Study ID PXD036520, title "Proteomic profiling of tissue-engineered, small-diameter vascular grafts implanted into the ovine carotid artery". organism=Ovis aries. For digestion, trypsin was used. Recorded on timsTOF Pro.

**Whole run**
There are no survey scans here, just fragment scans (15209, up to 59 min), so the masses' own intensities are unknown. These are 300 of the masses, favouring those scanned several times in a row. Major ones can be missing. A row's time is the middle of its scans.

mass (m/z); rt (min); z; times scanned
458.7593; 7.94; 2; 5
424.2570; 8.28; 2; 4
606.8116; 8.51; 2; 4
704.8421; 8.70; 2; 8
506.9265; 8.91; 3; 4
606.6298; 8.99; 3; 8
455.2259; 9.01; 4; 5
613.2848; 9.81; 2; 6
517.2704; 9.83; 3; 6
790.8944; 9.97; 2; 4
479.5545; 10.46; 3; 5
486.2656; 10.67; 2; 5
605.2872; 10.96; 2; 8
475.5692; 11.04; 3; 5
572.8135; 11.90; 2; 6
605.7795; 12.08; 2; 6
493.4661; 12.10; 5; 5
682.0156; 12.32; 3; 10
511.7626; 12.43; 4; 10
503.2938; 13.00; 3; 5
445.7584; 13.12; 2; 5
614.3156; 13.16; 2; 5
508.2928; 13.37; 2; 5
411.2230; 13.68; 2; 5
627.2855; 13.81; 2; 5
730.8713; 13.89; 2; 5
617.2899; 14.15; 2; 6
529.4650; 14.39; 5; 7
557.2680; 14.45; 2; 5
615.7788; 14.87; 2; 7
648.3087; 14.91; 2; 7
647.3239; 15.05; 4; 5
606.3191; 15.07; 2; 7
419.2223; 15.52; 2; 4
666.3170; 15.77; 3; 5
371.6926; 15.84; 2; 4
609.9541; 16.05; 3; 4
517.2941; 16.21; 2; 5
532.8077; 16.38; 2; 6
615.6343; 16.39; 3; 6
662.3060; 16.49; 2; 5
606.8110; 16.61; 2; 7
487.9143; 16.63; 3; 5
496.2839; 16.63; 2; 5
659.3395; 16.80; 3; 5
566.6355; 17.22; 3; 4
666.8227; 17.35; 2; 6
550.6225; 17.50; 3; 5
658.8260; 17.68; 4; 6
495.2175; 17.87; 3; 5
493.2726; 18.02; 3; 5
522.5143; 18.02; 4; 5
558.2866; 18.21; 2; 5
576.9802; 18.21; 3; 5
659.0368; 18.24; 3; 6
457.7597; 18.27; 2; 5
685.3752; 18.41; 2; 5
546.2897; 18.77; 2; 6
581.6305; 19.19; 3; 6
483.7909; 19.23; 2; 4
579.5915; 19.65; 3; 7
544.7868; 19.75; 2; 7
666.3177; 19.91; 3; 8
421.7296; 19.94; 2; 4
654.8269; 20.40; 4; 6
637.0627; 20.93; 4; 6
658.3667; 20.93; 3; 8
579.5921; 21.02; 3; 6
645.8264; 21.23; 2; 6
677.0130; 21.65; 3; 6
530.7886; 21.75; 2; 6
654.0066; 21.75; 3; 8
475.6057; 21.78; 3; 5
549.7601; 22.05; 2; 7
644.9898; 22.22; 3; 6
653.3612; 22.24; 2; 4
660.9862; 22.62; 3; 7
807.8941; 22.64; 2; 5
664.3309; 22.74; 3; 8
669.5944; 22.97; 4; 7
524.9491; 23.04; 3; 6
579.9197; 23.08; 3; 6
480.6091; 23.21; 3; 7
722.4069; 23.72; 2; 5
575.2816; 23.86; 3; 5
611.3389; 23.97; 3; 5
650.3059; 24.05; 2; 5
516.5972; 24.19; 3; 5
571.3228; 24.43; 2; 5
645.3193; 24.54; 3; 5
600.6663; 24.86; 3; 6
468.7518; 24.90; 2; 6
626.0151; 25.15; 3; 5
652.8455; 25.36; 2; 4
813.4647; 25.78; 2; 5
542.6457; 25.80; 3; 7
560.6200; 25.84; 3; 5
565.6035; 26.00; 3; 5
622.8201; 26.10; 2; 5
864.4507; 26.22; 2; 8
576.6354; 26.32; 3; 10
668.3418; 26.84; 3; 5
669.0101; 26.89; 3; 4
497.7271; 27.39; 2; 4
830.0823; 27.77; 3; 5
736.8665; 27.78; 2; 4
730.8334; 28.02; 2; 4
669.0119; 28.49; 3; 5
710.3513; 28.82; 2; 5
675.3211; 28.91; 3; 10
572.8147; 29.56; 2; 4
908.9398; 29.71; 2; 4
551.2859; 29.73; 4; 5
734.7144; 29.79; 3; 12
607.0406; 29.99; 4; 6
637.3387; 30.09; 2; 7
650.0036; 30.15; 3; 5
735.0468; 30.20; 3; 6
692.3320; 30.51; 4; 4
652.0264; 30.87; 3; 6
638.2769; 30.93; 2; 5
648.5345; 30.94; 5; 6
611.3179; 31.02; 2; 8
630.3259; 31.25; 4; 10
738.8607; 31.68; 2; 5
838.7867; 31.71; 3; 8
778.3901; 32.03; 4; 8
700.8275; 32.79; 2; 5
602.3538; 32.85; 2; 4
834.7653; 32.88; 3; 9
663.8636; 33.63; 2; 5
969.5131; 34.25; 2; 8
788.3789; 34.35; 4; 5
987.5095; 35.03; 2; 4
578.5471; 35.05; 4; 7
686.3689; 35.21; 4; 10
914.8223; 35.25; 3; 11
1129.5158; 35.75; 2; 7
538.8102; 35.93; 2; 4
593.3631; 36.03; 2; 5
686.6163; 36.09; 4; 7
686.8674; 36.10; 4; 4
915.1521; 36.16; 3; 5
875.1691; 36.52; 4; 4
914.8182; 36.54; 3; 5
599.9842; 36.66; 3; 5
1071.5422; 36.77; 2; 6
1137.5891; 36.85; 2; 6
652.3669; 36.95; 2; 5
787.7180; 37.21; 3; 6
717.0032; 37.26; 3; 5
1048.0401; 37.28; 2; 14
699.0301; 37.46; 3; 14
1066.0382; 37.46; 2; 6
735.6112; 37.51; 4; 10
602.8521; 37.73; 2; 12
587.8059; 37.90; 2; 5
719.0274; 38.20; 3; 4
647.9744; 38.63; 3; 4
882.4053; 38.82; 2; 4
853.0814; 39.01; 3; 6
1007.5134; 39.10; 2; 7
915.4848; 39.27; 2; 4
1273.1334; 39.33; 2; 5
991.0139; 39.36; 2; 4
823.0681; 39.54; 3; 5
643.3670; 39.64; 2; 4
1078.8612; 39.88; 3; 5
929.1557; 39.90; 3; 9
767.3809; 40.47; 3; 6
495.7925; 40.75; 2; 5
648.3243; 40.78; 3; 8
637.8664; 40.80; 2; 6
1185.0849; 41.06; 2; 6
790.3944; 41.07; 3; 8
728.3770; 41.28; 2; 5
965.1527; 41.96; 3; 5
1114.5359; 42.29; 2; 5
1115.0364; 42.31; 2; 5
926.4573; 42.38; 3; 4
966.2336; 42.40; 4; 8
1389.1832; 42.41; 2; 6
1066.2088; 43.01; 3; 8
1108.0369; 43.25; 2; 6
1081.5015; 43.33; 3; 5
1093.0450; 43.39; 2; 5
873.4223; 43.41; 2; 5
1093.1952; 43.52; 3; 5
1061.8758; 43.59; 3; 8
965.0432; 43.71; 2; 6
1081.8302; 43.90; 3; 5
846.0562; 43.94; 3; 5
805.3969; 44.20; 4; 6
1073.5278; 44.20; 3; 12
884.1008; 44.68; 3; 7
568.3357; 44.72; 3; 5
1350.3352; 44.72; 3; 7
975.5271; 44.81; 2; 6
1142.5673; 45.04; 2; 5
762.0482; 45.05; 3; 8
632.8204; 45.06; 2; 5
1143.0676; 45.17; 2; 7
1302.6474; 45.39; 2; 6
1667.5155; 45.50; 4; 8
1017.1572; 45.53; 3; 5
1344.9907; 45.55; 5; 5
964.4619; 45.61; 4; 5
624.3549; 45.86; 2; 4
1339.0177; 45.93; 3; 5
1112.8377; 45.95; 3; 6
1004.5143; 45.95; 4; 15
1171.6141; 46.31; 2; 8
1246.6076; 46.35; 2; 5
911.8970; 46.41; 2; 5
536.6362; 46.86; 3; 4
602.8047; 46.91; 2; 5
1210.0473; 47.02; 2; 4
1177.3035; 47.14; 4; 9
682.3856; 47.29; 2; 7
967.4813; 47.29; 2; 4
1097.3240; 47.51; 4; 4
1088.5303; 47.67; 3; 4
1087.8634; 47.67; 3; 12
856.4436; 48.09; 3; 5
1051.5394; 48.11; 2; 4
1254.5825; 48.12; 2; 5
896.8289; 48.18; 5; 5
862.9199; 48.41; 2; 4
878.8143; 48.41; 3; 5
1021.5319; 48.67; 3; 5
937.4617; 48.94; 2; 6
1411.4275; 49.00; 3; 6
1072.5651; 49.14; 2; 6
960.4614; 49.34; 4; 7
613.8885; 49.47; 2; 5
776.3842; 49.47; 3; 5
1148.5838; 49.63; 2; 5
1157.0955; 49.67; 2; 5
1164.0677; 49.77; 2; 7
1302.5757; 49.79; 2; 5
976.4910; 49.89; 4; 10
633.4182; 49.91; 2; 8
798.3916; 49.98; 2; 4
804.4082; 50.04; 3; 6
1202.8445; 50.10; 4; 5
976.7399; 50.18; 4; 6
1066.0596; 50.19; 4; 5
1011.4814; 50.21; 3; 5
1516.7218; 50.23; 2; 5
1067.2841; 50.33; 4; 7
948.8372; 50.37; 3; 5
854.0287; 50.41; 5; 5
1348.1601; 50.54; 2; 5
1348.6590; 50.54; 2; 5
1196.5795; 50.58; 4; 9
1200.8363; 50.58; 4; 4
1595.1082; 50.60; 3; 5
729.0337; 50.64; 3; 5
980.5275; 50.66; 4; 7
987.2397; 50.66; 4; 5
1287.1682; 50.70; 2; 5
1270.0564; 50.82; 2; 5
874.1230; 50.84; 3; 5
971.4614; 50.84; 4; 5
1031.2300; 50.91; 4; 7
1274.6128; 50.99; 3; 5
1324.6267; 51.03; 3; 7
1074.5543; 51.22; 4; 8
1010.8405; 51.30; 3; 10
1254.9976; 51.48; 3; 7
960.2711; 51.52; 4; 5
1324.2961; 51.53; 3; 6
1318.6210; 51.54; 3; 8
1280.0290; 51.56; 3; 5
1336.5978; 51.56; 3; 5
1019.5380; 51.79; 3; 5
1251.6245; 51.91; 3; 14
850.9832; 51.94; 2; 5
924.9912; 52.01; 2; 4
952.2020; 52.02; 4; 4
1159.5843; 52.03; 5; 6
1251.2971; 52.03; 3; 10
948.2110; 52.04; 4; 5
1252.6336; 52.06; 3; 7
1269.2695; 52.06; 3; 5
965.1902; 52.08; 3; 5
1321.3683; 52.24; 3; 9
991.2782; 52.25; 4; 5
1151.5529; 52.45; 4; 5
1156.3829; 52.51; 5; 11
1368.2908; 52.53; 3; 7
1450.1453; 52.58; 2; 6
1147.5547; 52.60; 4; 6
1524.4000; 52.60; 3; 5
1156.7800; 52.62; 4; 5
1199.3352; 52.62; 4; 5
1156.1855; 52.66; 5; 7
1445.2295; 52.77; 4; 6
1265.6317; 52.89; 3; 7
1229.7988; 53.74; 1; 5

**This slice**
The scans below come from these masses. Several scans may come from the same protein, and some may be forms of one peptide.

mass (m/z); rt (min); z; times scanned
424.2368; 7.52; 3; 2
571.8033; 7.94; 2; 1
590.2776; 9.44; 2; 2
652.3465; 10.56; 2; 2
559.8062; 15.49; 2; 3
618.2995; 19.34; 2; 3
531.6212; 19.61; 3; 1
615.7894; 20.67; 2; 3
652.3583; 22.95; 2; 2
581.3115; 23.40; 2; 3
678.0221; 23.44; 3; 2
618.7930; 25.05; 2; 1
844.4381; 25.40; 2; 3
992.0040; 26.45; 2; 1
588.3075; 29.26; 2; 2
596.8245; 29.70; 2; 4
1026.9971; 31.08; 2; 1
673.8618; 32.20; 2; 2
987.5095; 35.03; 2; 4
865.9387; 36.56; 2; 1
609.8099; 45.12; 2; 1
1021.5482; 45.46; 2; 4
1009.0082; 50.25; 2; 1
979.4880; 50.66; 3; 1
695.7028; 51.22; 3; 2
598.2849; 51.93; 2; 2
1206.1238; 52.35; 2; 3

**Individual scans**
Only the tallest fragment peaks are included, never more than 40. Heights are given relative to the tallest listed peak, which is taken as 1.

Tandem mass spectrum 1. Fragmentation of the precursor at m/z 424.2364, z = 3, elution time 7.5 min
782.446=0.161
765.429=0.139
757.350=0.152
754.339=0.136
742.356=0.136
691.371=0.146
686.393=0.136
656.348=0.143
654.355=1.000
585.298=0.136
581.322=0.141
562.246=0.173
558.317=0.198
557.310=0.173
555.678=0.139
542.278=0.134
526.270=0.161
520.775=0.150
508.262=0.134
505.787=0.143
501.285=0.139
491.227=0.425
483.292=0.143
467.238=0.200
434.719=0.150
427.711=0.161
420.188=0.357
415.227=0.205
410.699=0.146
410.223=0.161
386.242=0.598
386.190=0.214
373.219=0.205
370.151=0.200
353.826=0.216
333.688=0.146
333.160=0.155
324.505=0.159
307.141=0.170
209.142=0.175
Likeliest peptide: KWSSKPGNPAAK
Probability: 0.90
From: Vinculin (VCL, A0AC11CIP8)
Fragment assignments: {"y_4": 386.242, "b_8-NH3++": 434.719, "y_6": 557.310, "y_7": 654.355, "y_8-NH3": 765.429, "y_8": 782.446}

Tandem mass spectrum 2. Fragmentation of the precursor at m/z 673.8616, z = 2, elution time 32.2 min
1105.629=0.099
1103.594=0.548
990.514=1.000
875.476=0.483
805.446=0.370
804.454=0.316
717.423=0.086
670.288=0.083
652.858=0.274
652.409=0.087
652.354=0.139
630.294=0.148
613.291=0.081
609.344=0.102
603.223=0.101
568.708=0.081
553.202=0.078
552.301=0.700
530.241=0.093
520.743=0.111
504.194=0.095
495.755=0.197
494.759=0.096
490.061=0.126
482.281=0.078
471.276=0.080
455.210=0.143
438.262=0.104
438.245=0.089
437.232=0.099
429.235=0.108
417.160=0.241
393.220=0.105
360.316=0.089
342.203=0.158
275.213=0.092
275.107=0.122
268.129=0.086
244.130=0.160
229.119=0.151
Likeliest peptide: [+43.0058]-SLLDASEEAIKK
Probability: 0.50
From: Vinculin (VCL, A0AC11CIP8), if the peptide is right
Fragment assignments: {"int. LD": 229.119, "b_2": 244.130, "y_2": 275.213, "int. LLD": 342.203, "int. ASEE": 417.160, "y_8-H2O++": 429.235, "y_8++": 438.245, "y_9++": 495.755, "y_10++": 552.301, "y_6": 717.423, "y_7": 804.454, "y_8": 875.476, "y_9": 990.514, "y_10": 1103.594}

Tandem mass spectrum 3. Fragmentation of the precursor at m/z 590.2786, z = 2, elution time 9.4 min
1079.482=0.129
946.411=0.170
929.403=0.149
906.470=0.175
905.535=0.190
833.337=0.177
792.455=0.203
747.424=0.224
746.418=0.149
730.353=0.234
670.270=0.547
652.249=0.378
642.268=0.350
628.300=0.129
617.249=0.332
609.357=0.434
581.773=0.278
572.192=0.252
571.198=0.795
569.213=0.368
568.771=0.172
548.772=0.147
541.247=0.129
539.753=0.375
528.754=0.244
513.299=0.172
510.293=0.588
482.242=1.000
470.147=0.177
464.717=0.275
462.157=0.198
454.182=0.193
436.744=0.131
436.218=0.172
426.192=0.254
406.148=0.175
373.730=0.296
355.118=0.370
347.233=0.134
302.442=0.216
Likeliest peptide: TDGC[+57.0215]HVYLSK
Probability: 0.99
From: Adenylyl cyclase-associated protein (JEQ12_000182, A0A836APE0)
Fragment assignments: {"y_3": 347.233, "int. GC[+57.0215]H": 355.118, "int. DGC[+57.0215]H": 470.147, "y_8++": 482.242, "y_4": 510.293, "y_9++": 539.753, "b_5": 571.198, "precursor-NH3++": 581.773, "y_5": 609.357, "a_6": 642.268, "b_6-H2O": 652.249, "b_6": 670.270, "y_6": 746.418, "b_7": 833.337, "b_8": 946.411}

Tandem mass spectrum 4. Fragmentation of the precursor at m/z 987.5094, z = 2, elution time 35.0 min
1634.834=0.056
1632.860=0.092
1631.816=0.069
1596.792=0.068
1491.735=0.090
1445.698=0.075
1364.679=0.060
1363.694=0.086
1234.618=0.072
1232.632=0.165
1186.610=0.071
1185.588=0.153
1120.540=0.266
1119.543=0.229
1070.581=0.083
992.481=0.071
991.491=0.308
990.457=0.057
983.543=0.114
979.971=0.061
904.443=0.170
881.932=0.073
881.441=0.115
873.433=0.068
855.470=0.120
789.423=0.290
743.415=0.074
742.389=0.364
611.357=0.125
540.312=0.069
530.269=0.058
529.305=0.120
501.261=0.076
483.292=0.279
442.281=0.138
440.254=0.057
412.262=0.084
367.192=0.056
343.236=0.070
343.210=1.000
Likeliest peptide: LVQAAQMLQSDPYSVPAR
Probability: 0.99
From: Vinculin (VCL, A0AC11CIP8)
Fragment assignments: {"y_3": 343.210, "b_4": 412.262, "y_4": 442.281, "b_5": 483.292, "y_5": 529.305, "b_6": 611.357, "b_7": 742.389, "y_7": 789.423, "b_8": 855.470, "y_16++": 881.441, "y_8": 904.443, "b_9": 983.543, "y_9": 991.491, "b_10": 1070.581, "y_10": 1119.543, "y_10 M+1": 1120.540, "b_11": 1185.588, "y_11": 1232.632, "y_12": 1363.694, "b_13": 1445.698, "y_13": 1491.735, "b_15": 1631.816}

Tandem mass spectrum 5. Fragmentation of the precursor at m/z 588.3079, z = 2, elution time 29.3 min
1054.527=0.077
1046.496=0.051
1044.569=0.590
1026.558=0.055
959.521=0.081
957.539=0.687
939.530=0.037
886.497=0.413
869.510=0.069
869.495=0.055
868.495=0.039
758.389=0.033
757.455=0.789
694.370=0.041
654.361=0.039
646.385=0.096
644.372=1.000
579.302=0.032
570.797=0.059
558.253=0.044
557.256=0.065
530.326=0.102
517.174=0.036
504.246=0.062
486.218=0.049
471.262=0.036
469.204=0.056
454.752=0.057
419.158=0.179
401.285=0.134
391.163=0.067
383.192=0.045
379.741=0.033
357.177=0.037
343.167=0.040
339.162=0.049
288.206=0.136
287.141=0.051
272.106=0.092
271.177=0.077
Likeliest peptide: MSAEINEIIR
Probability: 0.99
From: Vinculin (VCL, A0AC11CIP8)
Fragment assignments: {"y_2-NH3": 271.177, "b_3-H2O": 272.106, "y_2": 288.206, "int. EIN": 357.177, "a_4": 391.163, "y_3": 401.285, "b_4": 419.158, "int. EINE": 486.218, "y_4": 530.326, "precursor-H2O++": 579.302, "y_5": 644.372, "y_6": 757.455, "y_7-H2O": 868.495, "y_7": 886.497, "y_8-H2O": 939.530, "y_8": 957.539, "y_9-H2O": 1026.558, "y_9": 1044.569}

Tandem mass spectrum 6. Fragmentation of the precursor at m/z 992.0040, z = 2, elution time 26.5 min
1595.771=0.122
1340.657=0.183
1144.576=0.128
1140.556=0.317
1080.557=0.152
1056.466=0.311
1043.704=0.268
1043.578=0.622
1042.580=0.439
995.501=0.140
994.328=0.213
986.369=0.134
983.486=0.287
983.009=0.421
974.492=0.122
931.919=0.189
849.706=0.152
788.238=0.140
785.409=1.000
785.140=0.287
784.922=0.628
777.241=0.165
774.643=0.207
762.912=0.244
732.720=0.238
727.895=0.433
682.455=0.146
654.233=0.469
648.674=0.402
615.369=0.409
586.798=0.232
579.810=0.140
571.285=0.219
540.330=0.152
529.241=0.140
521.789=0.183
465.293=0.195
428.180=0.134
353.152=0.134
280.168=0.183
Likeliest peptide: WIDNPTVDDRGVGQAAIR
Probability: 0.90
From: Vinculin (VCL, A0AC11CIP8)
Fragment assignments: {"int. DNPT": 428.180, "y_10++": 521.789, "b_4": 529.241, "y_6": 615.369, "y_14++": 727.895, "y_15++": 784.922, "precursor-H2O++": 983.009, "precursor-NH3++": 983.486, "y_10": 1042.580, "b_9": 1056.466, "y_11-NH3": 1140.556}

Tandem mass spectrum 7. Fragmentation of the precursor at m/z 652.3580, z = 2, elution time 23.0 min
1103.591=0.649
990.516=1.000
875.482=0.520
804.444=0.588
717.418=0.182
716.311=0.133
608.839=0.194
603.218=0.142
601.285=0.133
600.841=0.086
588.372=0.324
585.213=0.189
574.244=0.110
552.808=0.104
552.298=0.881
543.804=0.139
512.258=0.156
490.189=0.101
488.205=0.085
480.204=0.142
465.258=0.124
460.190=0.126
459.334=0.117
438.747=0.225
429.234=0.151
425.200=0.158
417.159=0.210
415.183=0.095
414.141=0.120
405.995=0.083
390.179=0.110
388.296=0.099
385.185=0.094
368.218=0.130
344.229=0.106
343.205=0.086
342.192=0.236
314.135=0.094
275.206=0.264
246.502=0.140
Likeliest peptide: SLLDASEEAIKK
Probability: 0.99
From: Vinculin (VCL, A0AC11CIP8)
Fragment assignments: {"y_2": 275.206, "y_3": 388.296, "int. ASEE": 417.159, "b_4": 429.234, "y_4": 459.334, "y_10++": 552.298, "y_5": 588.372, "y_11++": 608.839, "y_6": 717.418, "y_7": 804.444, "y_8": 875.482, "y_9": 990.516, "y_10": 1103.591}

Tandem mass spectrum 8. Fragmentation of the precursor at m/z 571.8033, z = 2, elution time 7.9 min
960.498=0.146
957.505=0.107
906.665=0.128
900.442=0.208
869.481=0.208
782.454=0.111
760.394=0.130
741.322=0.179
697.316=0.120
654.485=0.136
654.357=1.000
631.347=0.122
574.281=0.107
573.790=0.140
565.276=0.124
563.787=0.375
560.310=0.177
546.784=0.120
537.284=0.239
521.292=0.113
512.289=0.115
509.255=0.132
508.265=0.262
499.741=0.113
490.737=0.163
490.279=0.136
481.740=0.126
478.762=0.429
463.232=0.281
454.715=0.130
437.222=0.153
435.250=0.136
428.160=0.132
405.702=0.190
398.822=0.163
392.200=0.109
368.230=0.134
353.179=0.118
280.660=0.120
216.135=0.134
Likeliest peptide: WSSKPGNPAAK
Probability: 0.99
From: Vinculin (VCL, A0AC11CIP8)
Fragment assignments: {"y_4-H2O": 368.230, "y_9++": 435.250, "b_9-NH3++": 454.715, "b_9++": 463.232, "y_10++": 478.762, "y_7": 654.357, "y_8": 782.454, "y_9": 869.481}

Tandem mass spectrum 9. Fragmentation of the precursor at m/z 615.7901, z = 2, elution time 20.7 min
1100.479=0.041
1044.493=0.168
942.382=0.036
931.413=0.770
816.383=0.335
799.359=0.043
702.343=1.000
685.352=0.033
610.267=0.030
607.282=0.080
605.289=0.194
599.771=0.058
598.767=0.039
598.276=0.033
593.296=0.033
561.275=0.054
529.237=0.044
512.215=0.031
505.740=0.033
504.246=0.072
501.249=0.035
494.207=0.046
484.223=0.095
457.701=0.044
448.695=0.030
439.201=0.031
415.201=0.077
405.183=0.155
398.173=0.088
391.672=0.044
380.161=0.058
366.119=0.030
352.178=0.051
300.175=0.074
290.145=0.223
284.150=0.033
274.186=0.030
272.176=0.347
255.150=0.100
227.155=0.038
Likeliest peptide: WIDNPTVDDR
Probability: 0.99
From: Vinculin (VCL, A0AC11CIP8)
Fragment assignments: {"a_2": 272.176, "y_2": 290.145, "b_2": 300.175, "b_3": 415.201, "y_8-NH3++": 457.701, "a_4": 501.249, "y_4": 504.246, "b_4-NH3": 512.215, "b_4": 529.237, "y_5": 605.289, "precursor-NH3++": 607.282, "y_6": 702.343, "y_7-NH3": 799.359, "y_7": 816.383, "y_8": 931.413, "y_9": 1044.493}

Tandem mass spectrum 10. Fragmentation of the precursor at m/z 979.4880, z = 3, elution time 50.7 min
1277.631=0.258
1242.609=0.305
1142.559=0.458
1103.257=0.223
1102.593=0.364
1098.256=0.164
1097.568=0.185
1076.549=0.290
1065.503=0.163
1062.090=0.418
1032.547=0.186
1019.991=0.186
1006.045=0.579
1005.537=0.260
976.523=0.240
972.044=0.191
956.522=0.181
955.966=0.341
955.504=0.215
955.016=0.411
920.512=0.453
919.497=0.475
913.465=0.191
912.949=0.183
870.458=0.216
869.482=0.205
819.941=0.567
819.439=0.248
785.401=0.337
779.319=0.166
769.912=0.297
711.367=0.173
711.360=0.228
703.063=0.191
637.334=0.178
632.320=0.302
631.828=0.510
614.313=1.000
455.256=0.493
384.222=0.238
Likeliest peptide: [+43.0058]-LVQAAQMLQSDPYSVPARDYLIDGSR
Probability: 0.40
From: Vinculin (VCL, A0AC11CIP8), if the peptide is right
Fragment assignments: {"b_3": 384.222, "b_4": 455.256, "y_11++": 631.828, "b_6-NH3": 637.334, "b_7": 785.401, "y_17++": 955.966, "y_18++": 1019.991, "y_19++": 1076.549}

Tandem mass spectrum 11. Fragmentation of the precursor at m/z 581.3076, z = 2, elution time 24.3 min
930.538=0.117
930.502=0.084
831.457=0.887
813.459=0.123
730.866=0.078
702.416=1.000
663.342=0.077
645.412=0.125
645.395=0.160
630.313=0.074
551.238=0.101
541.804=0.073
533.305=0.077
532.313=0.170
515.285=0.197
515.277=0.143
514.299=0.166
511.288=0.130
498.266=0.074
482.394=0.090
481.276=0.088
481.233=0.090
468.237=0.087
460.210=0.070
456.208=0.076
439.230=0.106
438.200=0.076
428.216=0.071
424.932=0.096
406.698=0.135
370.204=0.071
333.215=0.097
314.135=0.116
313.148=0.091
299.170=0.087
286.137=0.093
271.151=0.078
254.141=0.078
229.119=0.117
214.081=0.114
Likeliest peptide: [+43.0058]-STVEGIQASVK
Probability: 0.90
From: Vinculin (VCL, A0AC11CIP8)
Fragment assignments: {"b_2-H2O": 214.081, "int. VE": 229.119, "b_3-H2O": 313.148, "y_3": 333.215, "int. EGIQ": 428.216, "b_4": 460.210, "y_5-H2O": 514.299, "y_5-NH3": 515.285, "y_5": 532.313, "b_6": 630.313, "y_6": 645.395, "y_7": 702.416, "y_8-H2O": 813.459, "y_8": 831.457, "y_9": 930.538}

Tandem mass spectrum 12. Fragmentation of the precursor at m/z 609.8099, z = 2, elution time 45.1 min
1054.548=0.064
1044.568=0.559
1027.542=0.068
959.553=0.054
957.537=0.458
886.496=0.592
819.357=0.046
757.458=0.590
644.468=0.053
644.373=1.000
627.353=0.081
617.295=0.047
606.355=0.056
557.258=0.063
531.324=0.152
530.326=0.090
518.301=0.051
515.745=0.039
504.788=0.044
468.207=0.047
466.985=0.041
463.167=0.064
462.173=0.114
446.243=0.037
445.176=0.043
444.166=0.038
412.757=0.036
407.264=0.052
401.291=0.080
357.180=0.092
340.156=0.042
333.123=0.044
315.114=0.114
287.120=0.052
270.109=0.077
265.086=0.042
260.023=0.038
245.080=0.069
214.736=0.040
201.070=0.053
Compared with scan 5, this peptide measures about 43.00 Da heavier. Recurring here: that scan's y_3, y_4, y_5, y_6, y_7, y_8 and y_9.
Likeliest peptide: [+43.0058]-MSAEINEIIR
Probability: 0.85
From: Vinculin (VCL, A0AC11CIP8)
Fragment assignments: {"b_3-H2O": 315.114, "b_3": 333.123, "int. EIN": 357.180, "y_3": 401.291, "y_4": 530.326, "y_5-NH3": 627.353, "y_5": 644.373, "y_6": 757.458, "y_7": 886.496, "y_8": 957.537, "y_9-NH3": 1027.542, "y_9": 1044.568}

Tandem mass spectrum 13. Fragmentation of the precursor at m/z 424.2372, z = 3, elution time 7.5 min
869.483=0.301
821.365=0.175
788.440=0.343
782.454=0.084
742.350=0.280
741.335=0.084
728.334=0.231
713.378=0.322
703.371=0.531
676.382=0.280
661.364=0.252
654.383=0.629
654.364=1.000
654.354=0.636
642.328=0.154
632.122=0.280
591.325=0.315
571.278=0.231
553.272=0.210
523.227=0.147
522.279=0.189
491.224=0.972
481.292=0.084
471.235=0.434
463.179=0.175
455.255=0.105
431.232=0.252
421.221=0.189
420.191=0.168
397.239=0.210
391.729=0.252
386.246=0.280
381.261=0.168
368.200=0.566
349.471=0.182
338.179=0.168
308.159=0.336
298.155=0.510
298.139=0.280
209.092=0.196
The same precursor as scan 1 and at about the same time. Recurring here: that scan's y_4, y_7 and y_8.
Likeliest peptide: KWSSKPGNPAAK
Probability: 0.90
From: Vinculin (VCL, A0AC11CIP8)
Fragment assignments: {"b_2-NH3": 298.155, "y_4": 386.246, "y_8++": 391.729, "b_4-H2O": 471.235, "y_7": 654.354, "y_8": 782.454, "y_9": 869.483}

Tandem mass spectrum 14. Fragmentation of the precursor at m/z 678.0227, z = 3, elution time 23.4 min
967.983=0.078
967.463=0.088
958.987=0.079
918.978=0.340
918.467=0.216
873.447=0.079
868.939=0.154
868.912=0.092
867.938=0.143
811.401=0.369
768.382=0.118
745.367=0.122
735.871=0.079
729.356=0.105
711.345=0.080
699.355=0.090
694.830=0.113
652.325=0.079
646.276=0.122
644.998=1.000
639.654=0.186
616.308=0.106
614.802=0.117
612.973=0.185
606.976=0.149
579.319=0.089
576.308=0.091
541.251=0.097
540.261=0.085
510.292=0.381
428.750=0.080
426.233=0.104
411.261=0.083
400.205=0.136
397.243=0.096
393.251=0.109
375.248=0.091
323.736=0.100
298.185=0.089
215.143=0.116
Likeliest peptide: VPTISINKTDGC[+57.0215]HVYLSK
Probability: 0.90
From: Adenylyl cyclase-associated protein (JEQ12_000182, A0A836APE0)
Fragment assignments: {"b_4-H2O": 393.251, "b_4": 411.261, "y_4": 510.292, "y_17+++": 644.998, "y_12++": 711.345, "y_14++": 811.401, "y_15++": 867.938, "y_16++": 918.467}

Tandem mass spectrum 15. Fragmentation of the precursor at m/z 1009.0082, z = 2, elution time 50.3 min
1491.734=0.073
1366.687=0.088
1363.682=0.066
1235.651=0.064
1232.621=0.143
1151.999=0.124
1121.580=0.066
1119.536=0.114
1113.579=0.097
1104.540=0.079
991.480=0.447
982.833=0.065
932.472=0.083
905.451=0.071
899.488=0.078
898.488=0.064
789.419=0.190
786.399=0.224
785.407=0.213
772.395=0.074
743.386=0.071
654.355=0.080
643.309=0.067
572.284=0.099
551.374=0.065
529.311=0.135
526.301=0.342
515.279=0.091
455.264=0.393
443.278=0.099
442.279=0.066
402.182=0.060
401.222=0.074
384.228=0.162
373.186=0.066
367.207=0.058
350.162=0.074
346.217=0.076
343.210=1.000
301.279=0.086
Against scan 4, this peptide measures about 43.00 Da heavier. The peaks in common include that scan's y_4, y_5, y_7, y_9, y_10, y_11, y_12 and y_13. Shifted by that mass: that scan's b_4 to 455.264, b_5 to 526.301, b_6 to 654.355, b_8 to 898.488, b_10 to 1113.579.
Likeliest peptide: [+43.0058]-LVQAAQMLQSDPYSVPAR
Probability: 0.90
From: Vinculin (VCL, A0AC11CIP8)
Fragment assignments: {"y_3": 343.210, "b_3": 384.228, "int. AAQM": 402.182, "y_4": 442.279, "b_4": 455.264, "b_5": 526.301, "y_5": 529.311, "b_6": 654.355, "y_7-NH3": 772.395, "b_7": 785.407, "y_7": 789.419, "b_8": 898.488, "y_9": 991.480, "b_10": 1113.579, "y_10": 1119.536, "y_11": 1232.621, "y_12": 1363.682, "y_13": 1491.734}

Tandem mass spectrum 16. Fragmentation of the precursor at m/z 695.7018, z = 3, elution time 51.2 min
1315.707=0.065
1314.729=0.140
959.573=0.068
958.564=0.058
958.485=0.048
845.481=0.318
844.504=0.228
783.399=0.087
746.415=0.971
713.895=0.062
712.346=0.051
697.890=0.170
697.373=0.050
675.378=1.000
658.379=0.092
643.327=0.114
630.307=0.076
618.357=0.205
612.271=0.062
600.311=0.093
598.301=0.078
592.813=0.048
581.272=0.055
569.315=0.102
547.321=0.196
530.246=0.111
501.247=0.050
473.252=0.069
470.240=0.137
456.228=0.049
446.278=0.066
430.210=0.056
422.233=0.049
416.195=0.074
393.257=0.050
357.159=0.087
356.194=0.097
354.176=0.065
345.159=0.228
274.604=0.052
Likeliest peptide: [+43.0058]-VAMANIQPQMLVAGATSIAR
Probability: 0.85
From: Vinculin (VCL, A0AC11CIP8)
Fragment assignments: {"b_3": 345.159, "int. QPQ": 354.176, "int. NIQ": 356.194, "int. PQM": 357.159, "b_4": 416.195, "int. MANI": 430.210, "y_4": 446.278, "int. PQML": 470.240, "b_5": 530.246, "y_5": 547.321, "int. PQMLV": 569.315, "y_6": 618.357, "b_6": 643.327, "y_7": 675.378, "y_8": 746.415, "y_9": 845.481, "y_10": 958.564, "y_10 M+1": 959.573, "y_13": 1314.729}

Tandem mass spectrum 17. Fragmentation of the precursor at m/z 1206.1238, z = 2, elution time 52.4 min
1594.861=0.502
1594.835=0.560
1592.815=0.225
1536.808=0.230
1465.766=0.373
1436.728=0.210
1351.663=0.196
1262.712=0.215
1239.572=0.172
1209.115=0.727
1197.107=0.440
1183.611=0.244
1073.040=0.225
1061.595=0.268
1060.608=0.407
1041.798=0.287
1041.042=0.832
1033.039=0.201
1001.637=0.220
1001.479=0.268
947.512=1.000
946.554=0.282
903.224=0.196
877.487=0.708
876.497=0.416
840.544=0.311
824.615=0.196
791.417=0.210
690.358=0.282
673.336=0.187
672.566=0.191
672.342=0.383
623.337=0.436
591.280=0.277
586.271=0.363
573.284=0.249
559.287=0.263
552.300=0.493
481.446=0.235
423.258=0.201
Likeliest peptide: AGTTPYVQAFDSLLAGPVAEYLK
Probability: 0.90
From: Adenylyl cyclase-associated protein (JEQ12_000182, A0A836APE0)
Fragment assignments: {"y_3": 423.258, "y_4": 552.300, "int. PYVQA": 559.287, "b_6": 591.280, "y_5": 623.337, "b_7-H2O": 672.342, "b_7": 690.358, "y_8": 876.497, "y_9": 947.512, "y_19++": 1041.042, "y_10": 1060.608, "precursor-H2O++": 1197.107, "b_13": 1351.663, "b_16": 1592.815}

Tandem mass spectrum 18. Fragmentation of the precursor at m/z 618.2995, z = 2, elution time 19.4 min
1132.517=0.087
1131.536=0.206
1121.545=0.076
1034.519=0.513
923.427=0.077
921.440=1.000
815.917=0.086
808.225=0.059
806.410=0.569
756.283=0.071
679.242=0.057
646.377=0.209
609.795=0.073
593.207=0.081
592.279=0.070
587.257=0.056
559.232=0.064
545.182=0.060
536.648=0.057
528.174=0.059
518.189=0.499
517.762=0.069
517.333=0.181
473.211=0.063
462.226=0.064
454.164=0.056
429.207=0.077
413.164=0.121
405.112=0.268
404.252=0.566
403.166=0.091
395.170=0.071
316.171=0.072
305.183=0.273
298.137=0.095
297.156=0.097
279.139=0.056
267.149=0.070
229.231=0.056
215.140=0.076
Likeliest peptide: NSLDC[+57.0215]EIVSAK
Probability: 0.99
From: Adenylyl cyclase-associated protein (JEQ12_000182, A0A836APE0)
Fragment assignments: {"b_3-H2O": 297.156, "b_3-NH3": 298.137, "y_3": 305.183, "int. C[+57.0215]EI": 403.166, "y_4": 404.252, "b_4-NH3": 413.164, "y_5": 517.333, "y_9++": 517.762, "int. LDC[+57.0215]E": 518.189, "precursor-NH3++": 609.795, "y_6": 646.377, "y_7": 806.410, "y_8": 921.440, "y_9": 1034.519, "y_10": 1121.545}

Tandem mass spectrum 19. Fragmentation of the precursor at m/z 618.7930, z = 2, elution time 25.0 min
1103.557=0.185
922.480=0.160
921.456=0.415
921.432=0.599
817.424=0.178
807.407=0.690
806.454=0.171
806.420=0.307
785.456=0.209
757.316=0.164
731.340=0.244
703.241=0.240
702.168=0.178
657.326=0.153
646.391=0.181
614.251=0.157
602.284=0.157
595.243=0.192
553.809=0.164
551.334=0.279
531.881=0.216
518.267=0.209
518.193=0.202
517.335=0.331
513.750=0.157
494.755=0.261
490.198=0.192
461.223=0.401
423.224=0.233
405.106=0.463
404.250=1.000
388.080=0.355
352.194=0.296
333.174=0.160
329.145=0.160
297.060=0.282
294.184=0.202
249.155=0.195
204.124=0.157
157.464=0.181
Likeliest peptide: N[+0.9840]SLDC[+57.0215]EIVSAK
Probability: 0.30
From: Adenylyl cyclase-associated protein (JEQ12_000182, A0A836APE0), if the peptide is right
Fragment assignments: {"y_4": 404.250, "int. DC[+57.0215]E": 405.106, "y_8++": 461.223, "y_5": 517.335, "int. LDC[+57.0215]E": 518.193, "y_7": 806.420, "y_8": 921.432, "y_10-H2O": 1103.557}

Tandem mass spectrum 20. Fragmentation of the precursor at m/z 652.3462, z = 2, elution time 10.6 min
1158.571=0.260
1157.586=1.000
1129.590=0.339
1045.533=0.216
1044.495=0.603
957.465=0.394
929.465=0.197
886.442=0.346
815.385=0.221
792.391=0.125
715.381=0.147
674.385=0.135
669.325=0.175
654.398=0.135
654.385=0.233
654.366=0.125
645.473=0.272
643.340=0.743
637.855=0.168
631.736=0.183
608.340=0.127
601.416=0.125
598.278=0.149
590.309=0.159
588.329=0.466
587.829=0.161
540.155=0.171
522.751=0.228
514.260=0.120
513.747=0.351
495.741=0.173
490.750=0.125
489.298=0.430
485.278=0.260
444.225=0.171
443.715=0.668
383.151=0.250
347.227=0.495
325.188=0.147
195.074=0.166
Likeliest peptide: ETVREAEAASIK
Probability: 0.99
From: Vinculin (VCL, A0AC11CIP8)
Fragment assignments: {"y_3": 347.227, "b_8++": 443.715, "y_5": 489.298, "b_10-H2O++": 513.747, "b_10++": 522.751, "y_11++": 587.829, "b_5-NH3": 598.278, "precursor-H2O++": 643.340, "b_6-NH3": 669.325, "b_7": 815.385, "b_8": 886.442, "a_9": 929.465, "b_9": 957.465, "b_10": 1044.495, "a_11": 1129.590, "b_11": 1157.586}

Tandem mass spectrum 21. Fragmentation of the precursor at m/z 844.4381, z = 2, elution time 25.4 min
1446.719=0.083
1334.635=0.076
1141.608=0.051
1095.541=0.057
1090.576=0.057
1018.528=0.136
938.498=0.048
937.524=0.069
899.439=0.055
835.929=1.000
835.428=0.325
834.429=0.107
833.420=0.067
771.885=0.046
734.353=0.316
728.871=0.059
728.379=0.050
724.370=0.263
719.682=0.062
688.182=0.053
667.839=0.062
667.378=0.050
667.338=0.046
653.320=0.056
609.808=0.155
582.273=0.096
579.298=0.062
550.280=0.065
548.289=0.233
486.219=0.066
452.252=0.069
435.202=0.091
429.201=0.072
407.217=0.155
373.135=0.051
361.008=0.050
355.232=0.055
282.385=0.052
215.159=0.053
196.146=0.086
Likeliest peptide: QILDEAGKVGELC[+57.0215]AGK
Probability: 0.99
From: Vinculin (VCL, A0AC11CIP8)
Fragment assignments: {"b_3": 355.232, "int. DEAG": 373.135, "int. LDEA": 429.201, "y_4": 435.202, "b_4-H2O": 452.252, "y_5": 548.289, "b_5-NH3": 582.273, "y_12++": 609.808, "b_6-NH3": 653.320, "y_13++": 667.338, "y_13++ M+1": 667.839, "y_7": 734.353, "y_15-NH3++": 771.885, "y_8": 833.420, "precursor-H2O++": 835.428, "precursor-NH3++": 835.929, "y_10": 1018.528, "y_14": 1446.719}

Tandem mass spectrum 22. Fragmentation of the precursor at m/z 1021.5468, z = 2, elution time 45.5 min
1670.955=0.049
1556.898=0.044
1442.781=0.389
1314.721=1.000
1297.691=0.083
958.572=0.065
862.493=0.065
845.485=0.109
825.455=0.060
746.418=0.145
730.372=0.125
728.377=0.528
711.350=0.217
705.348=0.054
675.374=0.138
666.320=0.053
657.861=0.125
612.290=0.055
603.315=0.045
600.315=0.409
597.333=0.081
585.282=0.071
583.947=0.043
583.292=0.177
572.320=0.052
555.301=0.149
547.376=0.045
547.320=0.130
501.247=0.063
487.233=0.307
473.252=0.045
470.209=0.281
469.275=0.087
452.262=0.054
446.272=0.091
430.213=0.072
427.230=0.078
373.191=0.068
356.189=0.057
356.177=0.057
Against scan 16, the neutral mass is about 43.00 Da lighter. Shared peaks include that scan's y_4, y_5, y_7, y_8, y_9, y_10 and y_13. Moved by the same mass: that scan's b_4 to 373.191, b_5 to 487.233, b_6 to 600.315.
Likeliest peptide: VAMANIQPQMLVAGATSIAR
Probability: 0.99
From: Vinculin (VCL, A0AC11CIP8)
Fragment assignments: {"b_4": 373.191, "int. ANIQ": 427.230, "int. MANI": 430.213, "y_4": 446.272, "b_5-NH3": 470.209, "b_5": 487.233, "y_5": 547.320, "a_6": 572.320, "b_6-NH3": 583.292, "b_6": 600.315, "y_13++": 657.861, "y_7": 675.374, "b_7-NH3": 711.350, "b_7": 728.377, "y_8": 746.418, "y_9": 845.485, "y_10": 958.572, "y_13-NH3": 1297.691, "y_13": 1314.721, "y_14": 1442.781}

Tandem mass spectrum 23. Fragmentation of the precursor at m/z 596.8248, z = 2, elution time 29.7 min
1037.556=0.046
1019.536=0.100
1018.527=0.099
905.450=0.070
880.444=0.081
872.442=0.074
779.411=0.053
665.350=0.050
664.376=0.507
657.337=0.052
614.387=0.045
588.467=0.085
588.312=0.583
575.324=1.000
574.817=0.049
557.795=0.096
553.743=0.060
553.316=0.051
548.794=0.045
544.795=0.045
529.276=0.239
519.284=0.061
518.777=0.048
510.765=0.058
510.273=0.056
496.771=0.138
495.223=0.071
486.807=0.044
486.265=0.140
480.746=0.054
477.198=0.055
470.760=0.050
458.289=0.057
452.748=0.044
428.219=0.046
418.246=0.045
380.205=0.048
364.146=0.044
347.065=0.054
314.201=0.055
Likeliest peptide: [+43.0058]-IRTDAGFTLR
Probability: 0.70
From: Vinculin (VCL, A0AC11CIP8), if the peptide is right
Fragment assignments: {"y_9-NH3++": 510.273, "y_9++": 518.777, "y_4-NH3": 519.284, "b_4": 529.276, "y_5-H2O": 575.324, "precursor-NH3++": 588.312, "b_6": 657.337, "y_6": 664.376, "y_7": 779.411, "y_8": 880.444, "b_8": 905.450, "b_9": 1018.527, "y_9-NH3": 1019.536}

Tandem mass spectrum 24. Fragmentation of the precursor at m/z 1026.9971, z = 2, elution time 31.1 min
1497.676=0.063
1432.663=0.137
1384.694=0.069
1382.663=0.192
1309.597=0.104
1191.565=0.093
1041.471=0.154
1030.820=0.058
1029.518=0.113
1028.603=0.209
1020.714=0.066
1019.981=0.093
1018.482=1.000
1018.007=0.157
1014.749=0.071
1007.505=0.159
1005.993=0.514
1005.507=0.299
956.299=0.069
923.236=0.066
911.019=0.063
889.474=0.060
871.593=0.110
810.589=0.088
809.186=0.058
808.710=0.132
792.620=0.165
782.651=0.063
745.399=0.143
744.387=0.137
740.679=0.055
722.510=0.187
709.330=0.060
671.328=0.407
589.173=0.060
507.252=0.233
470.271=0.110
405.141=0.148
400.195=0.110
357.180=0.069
Likeliest peptide: [+43.0058]-GWLRDPNASPGDAGEQAIR
Probability: 0.35
From: Vinculin (VCL, A0AC11CIP8), if the peptide is right
Fragment assignments: {"b_3": 400.195, "y_4-NH3": 470.271, "y_10++": 507.252, "b_5": 671.328, "y_7": 744.387, "precursor-H2O++": 1018.007, "precursor-NH3++": 1018.482, "b_12": 1309.597, "y_14": 1382.663, "y_15": 1497.676}

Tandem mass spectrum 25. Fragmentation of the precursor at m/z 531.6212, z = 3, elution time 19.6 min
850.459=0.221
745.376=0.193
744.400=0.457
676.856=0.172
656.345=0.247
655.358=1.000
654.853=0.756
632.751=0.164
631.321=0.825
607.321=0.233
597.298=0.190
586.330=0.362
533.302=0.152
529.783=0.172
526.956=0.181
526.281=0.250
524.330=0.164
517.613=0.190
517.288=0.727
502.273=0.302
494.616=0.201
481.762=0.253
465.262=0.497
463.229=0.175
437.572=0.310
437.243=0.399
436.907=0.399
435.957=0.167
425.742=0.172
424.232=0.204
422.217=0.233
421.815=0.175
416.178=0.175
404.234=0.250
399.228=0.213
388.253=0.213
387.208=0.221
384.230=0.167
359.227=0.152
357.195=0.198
Likeliest peptide: [+43.0058]-AAVHLEGKIEQAQR
Probability: 0.75
From: Vinculin (VCL, A0AC11CIP8), if the peptide is right
Fragment assignments: {"b_4": 422.217, "y_11+++": 436.907, "y_11+++ M+1": 437.243, "y_8++": 465.262, "y_4": 502.273, "b_5-H2O": 517.288, "y_9++": 529.783, "y_10++": 586.330, "y_5": 631.321, "y_11++": 654.853, "y_11++ M+1": 655.358, "y_6": 744.400}

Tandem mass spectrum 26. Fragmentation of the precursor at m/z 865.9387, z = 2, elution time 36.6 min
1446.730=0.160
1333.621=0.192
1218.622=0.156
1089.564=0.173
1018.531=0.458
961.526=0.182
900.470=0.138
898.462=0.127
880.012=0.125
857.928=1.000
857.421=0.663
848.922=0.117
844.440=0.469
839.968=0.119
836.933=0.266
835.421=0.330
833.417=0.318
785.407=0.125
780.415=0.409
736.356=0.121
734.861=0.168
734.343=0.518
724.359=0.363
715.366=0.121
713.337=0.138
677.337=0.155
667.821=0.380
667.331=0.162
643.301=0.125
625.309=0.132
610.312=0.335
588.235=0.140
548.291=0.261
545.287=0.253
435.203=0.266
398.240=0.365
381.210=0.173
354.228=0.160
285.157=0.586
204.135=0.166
Relative to scan 21, this peptide measures about 43.00 Da heavier. Recurring here: scan 21's y_4, y_5, y_7, y_8, y_10, y_13++ and y_14. Moved by the same mass: scan 21's b_3 to 398.240.
Likeliest peptide: [+43.0058]-QILDEAGKVGELC[+57.0215]AGK
Probability: 0.85
From: Vinculin (VCL, A0AC11CIP8)
Fragment assignments: {"y_2": 204.135, "b_2": 285.157, "b_3-NH3": 381.210, "b_3": 398.240, "y_4": 435.203, "y_11++": 545.287, "y_5": 548.291, "y_13++": 667.331, "y_6": 677.337, "b_6": 713.337, "y_14-NH3++": 715.366, "y_7": 734.343, "y_15++": 780.415, "y_8": 833.417, "precursor-NH3++": 857.421, "precursor-NH3++ M+1": 857.928, "b_8": 898.462, "y_9": 961.526, "y_10": 1018.531, "y_11": 1089.564, "y_12": 1218.622, "y_13": 1333.621, "y_14": 1446.730}

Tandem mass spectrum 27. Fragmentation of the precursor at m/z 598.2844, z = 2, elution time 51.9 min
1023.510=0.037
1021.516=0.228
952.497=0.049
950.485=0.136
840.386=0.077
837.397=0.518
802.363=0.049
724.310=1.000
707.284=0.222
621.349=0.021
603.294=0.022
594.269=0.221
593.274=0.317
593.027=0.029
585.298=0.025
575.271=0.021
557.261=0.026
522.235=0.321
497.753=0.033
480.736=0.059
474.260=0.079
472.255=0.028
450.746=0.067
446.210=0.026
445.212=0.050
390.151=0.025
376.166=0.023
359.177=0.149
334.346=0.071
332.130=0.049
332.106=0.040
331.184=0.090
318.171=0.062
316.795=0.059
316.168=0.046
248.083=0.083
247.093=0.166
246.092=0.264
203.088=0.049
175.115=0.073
Likeliest peptide: [+43.0058]-MALLMAEMSR
Probability: 0.90
From: Vinculin (VCL, A0AC11CIP8)
Fragment assignments: {"b_2": 246.092, "int. LMA": 316.168, "a_3": 331.184, "int. MAE": 332.130, "b_3": 359.177, "y_3-NH3": 376.166, "int. LMAE": 445.212, "b_4": 472.255, "y_4": 522.235, "y_5-H2O": 575.271, "b_5-H2O": 585.298, "y_5": 593.274, "b_5": 603.294, "y_6-NH3": 707.284, "y_6": 724.310, "y_7": 837.397, "y_8": 950.485, "y_9": 1021.516}

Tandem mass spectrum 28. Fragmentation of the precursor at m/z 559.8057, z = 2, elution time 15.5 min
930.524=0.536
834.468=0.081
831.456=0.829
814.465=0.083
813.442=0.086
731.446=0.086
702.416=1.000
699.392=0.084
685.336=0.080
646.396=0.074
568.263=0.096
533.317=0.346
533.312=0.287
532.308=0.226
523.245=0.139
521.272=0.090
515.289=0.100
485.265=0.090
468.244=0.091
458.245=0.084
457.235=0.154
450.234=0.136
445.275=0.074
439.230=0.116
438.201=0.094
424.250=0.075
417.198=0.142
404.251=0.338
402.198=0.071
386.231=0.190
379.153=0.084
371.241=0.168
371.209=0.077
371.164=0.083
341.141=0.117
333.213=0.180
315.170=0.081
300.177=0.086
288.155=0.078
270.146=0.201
Relative to scan 11, the neutral mass is about 43.00 Da lighter. The peaks in common include that scan's y_3, y_5, y_7, y_8 and y_9. Shifted by that mass: that scan's b_4 to 417.198.
Likeliest peptide: STVEGIQASVK
Probability: 0.99
From: Vinculin (VCL, A0AC11CIP8)
Fragment assignments: {"b_3-H2O": 270.146, "b_3": 288.155, "y_3": 333.213, "y_4": 404.251, "b_4": 417.198, "y_5-NH3": 515.289, "y_5": 532.308, "y_7": 702.416, "y_8-H2O": 813.442, "y_8": 831.456, "y_9": 930.524}

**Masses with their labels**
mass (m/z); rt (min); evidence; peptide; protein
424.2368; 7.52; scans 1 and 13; KWSSKPGNPAAK; VCL
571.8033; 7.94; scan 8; WSSKPGNPAAK; VCL
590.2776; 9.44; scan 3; TDGC[+57.0215]HVYLSK; Adenylyl cyclase-associated protein (A0A836APE0)
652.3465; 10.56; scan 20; ETVREAEAASIK; VCL
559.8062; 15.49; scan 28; STVEGIQASVK; VCL
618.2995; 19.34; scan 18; NSLDC[+57.0215]EIVSAK; Adenylyl cyclase-associated protein (A0A836APE0)
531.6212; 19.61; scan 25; [+43.0058]-AAVHLEGKIEQAQR (uncertain); VCL, if the peptide is right
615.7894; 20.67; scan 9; WIDNPTVDDR; VCL
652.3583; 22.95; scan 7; SLLDASEEAIKK; VCL
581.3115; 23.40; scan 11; [+43.0058]-STVEGIQASVK; VCL
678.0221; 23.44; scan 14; VPTISINKTDGC[+57.0215]HVYLSK; Adenylyl cyclase-associated protein (A0A836APE0)
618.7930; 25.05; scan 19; N[+0.9840]SLDC[+57.0215]EIVSAK (only a guess); Adenylyl cyclase-associated protein (A0A836APE0), if the peptide is right
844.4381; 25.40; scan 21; QILDEAGKVGELC[+57.0215]AGK; VCL
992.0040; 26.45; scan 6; WIDNPTVDDRGVGQAAIR; VCL
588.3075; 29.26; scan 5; MSAEINEIIR; VCL
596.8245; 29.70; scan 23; [+43.0058]-IRTDAGFTLR (uncertain); VCL, if the peptide is right
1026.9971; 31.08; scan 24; [+43.0058]-GWLRDPNASPGDAGEQAIR (only a guess); VCL, if the peptide is right
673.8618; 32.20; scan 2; [+43.0058]-SLLDASEEAIKK (uncertain); VCL, if the peptide is right
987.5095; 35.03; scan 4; LVQAAQMLQSDPYSVPAR; VCL
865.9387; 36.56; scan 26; [+43.0058]-QILDEAGKVGELC[+57.0215]AGK; VCL
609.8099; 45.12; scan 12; [+43.0058]-MSAEINEIIR; VCL
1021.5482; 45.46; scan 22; VAMANIQPQMLVAGATSIAR; VCL
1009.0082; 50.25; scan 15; [+43.0058]-LVQAAQMLQSDPYSVPAR; VCL
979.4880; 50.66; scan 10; [+43.0058]-LVQAAQMLQSDPYSVPARDYLIDGSR (only a guess); VCL, if the peptide is right
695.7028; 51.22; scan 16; [+43.0058]-VAMANIQPQMLVAGATSIAR; VCL
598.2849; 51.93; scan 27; [+43.0058]-MALLMAEMSR; VCL
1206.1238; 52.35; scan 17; AGTTPYVQAFDSLLAGPVAEYLK; Adenylyl cyclase-associated protein (A0A836APE0)

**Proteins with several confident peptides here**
- Scans 1, 4, 5, 6, 7, 8, 9, 11, 12, 13, 15, 16, 20, 21, 22, 26, 27 and 28: 12 peptides of Vinculin (VCL, A0AC11CIP8). These scans cover residues 88-105, 237-246, 301-316, 503-520, 656-666, 721-732, 739-758, 911-922, 994-1003 and 1104-1115 of its 1134 residues. Scans 2, 10, 23, 24 and 25 may belong here too.
- Scans 3, 14, 17 and 18: 4 peptides of Adenylyl cyclase-associated protein (JEQ12_000182, A0A836APE0). These scans cover residues 545-567 and 909-937 of its 979 residues. Scan 19 may belong here too.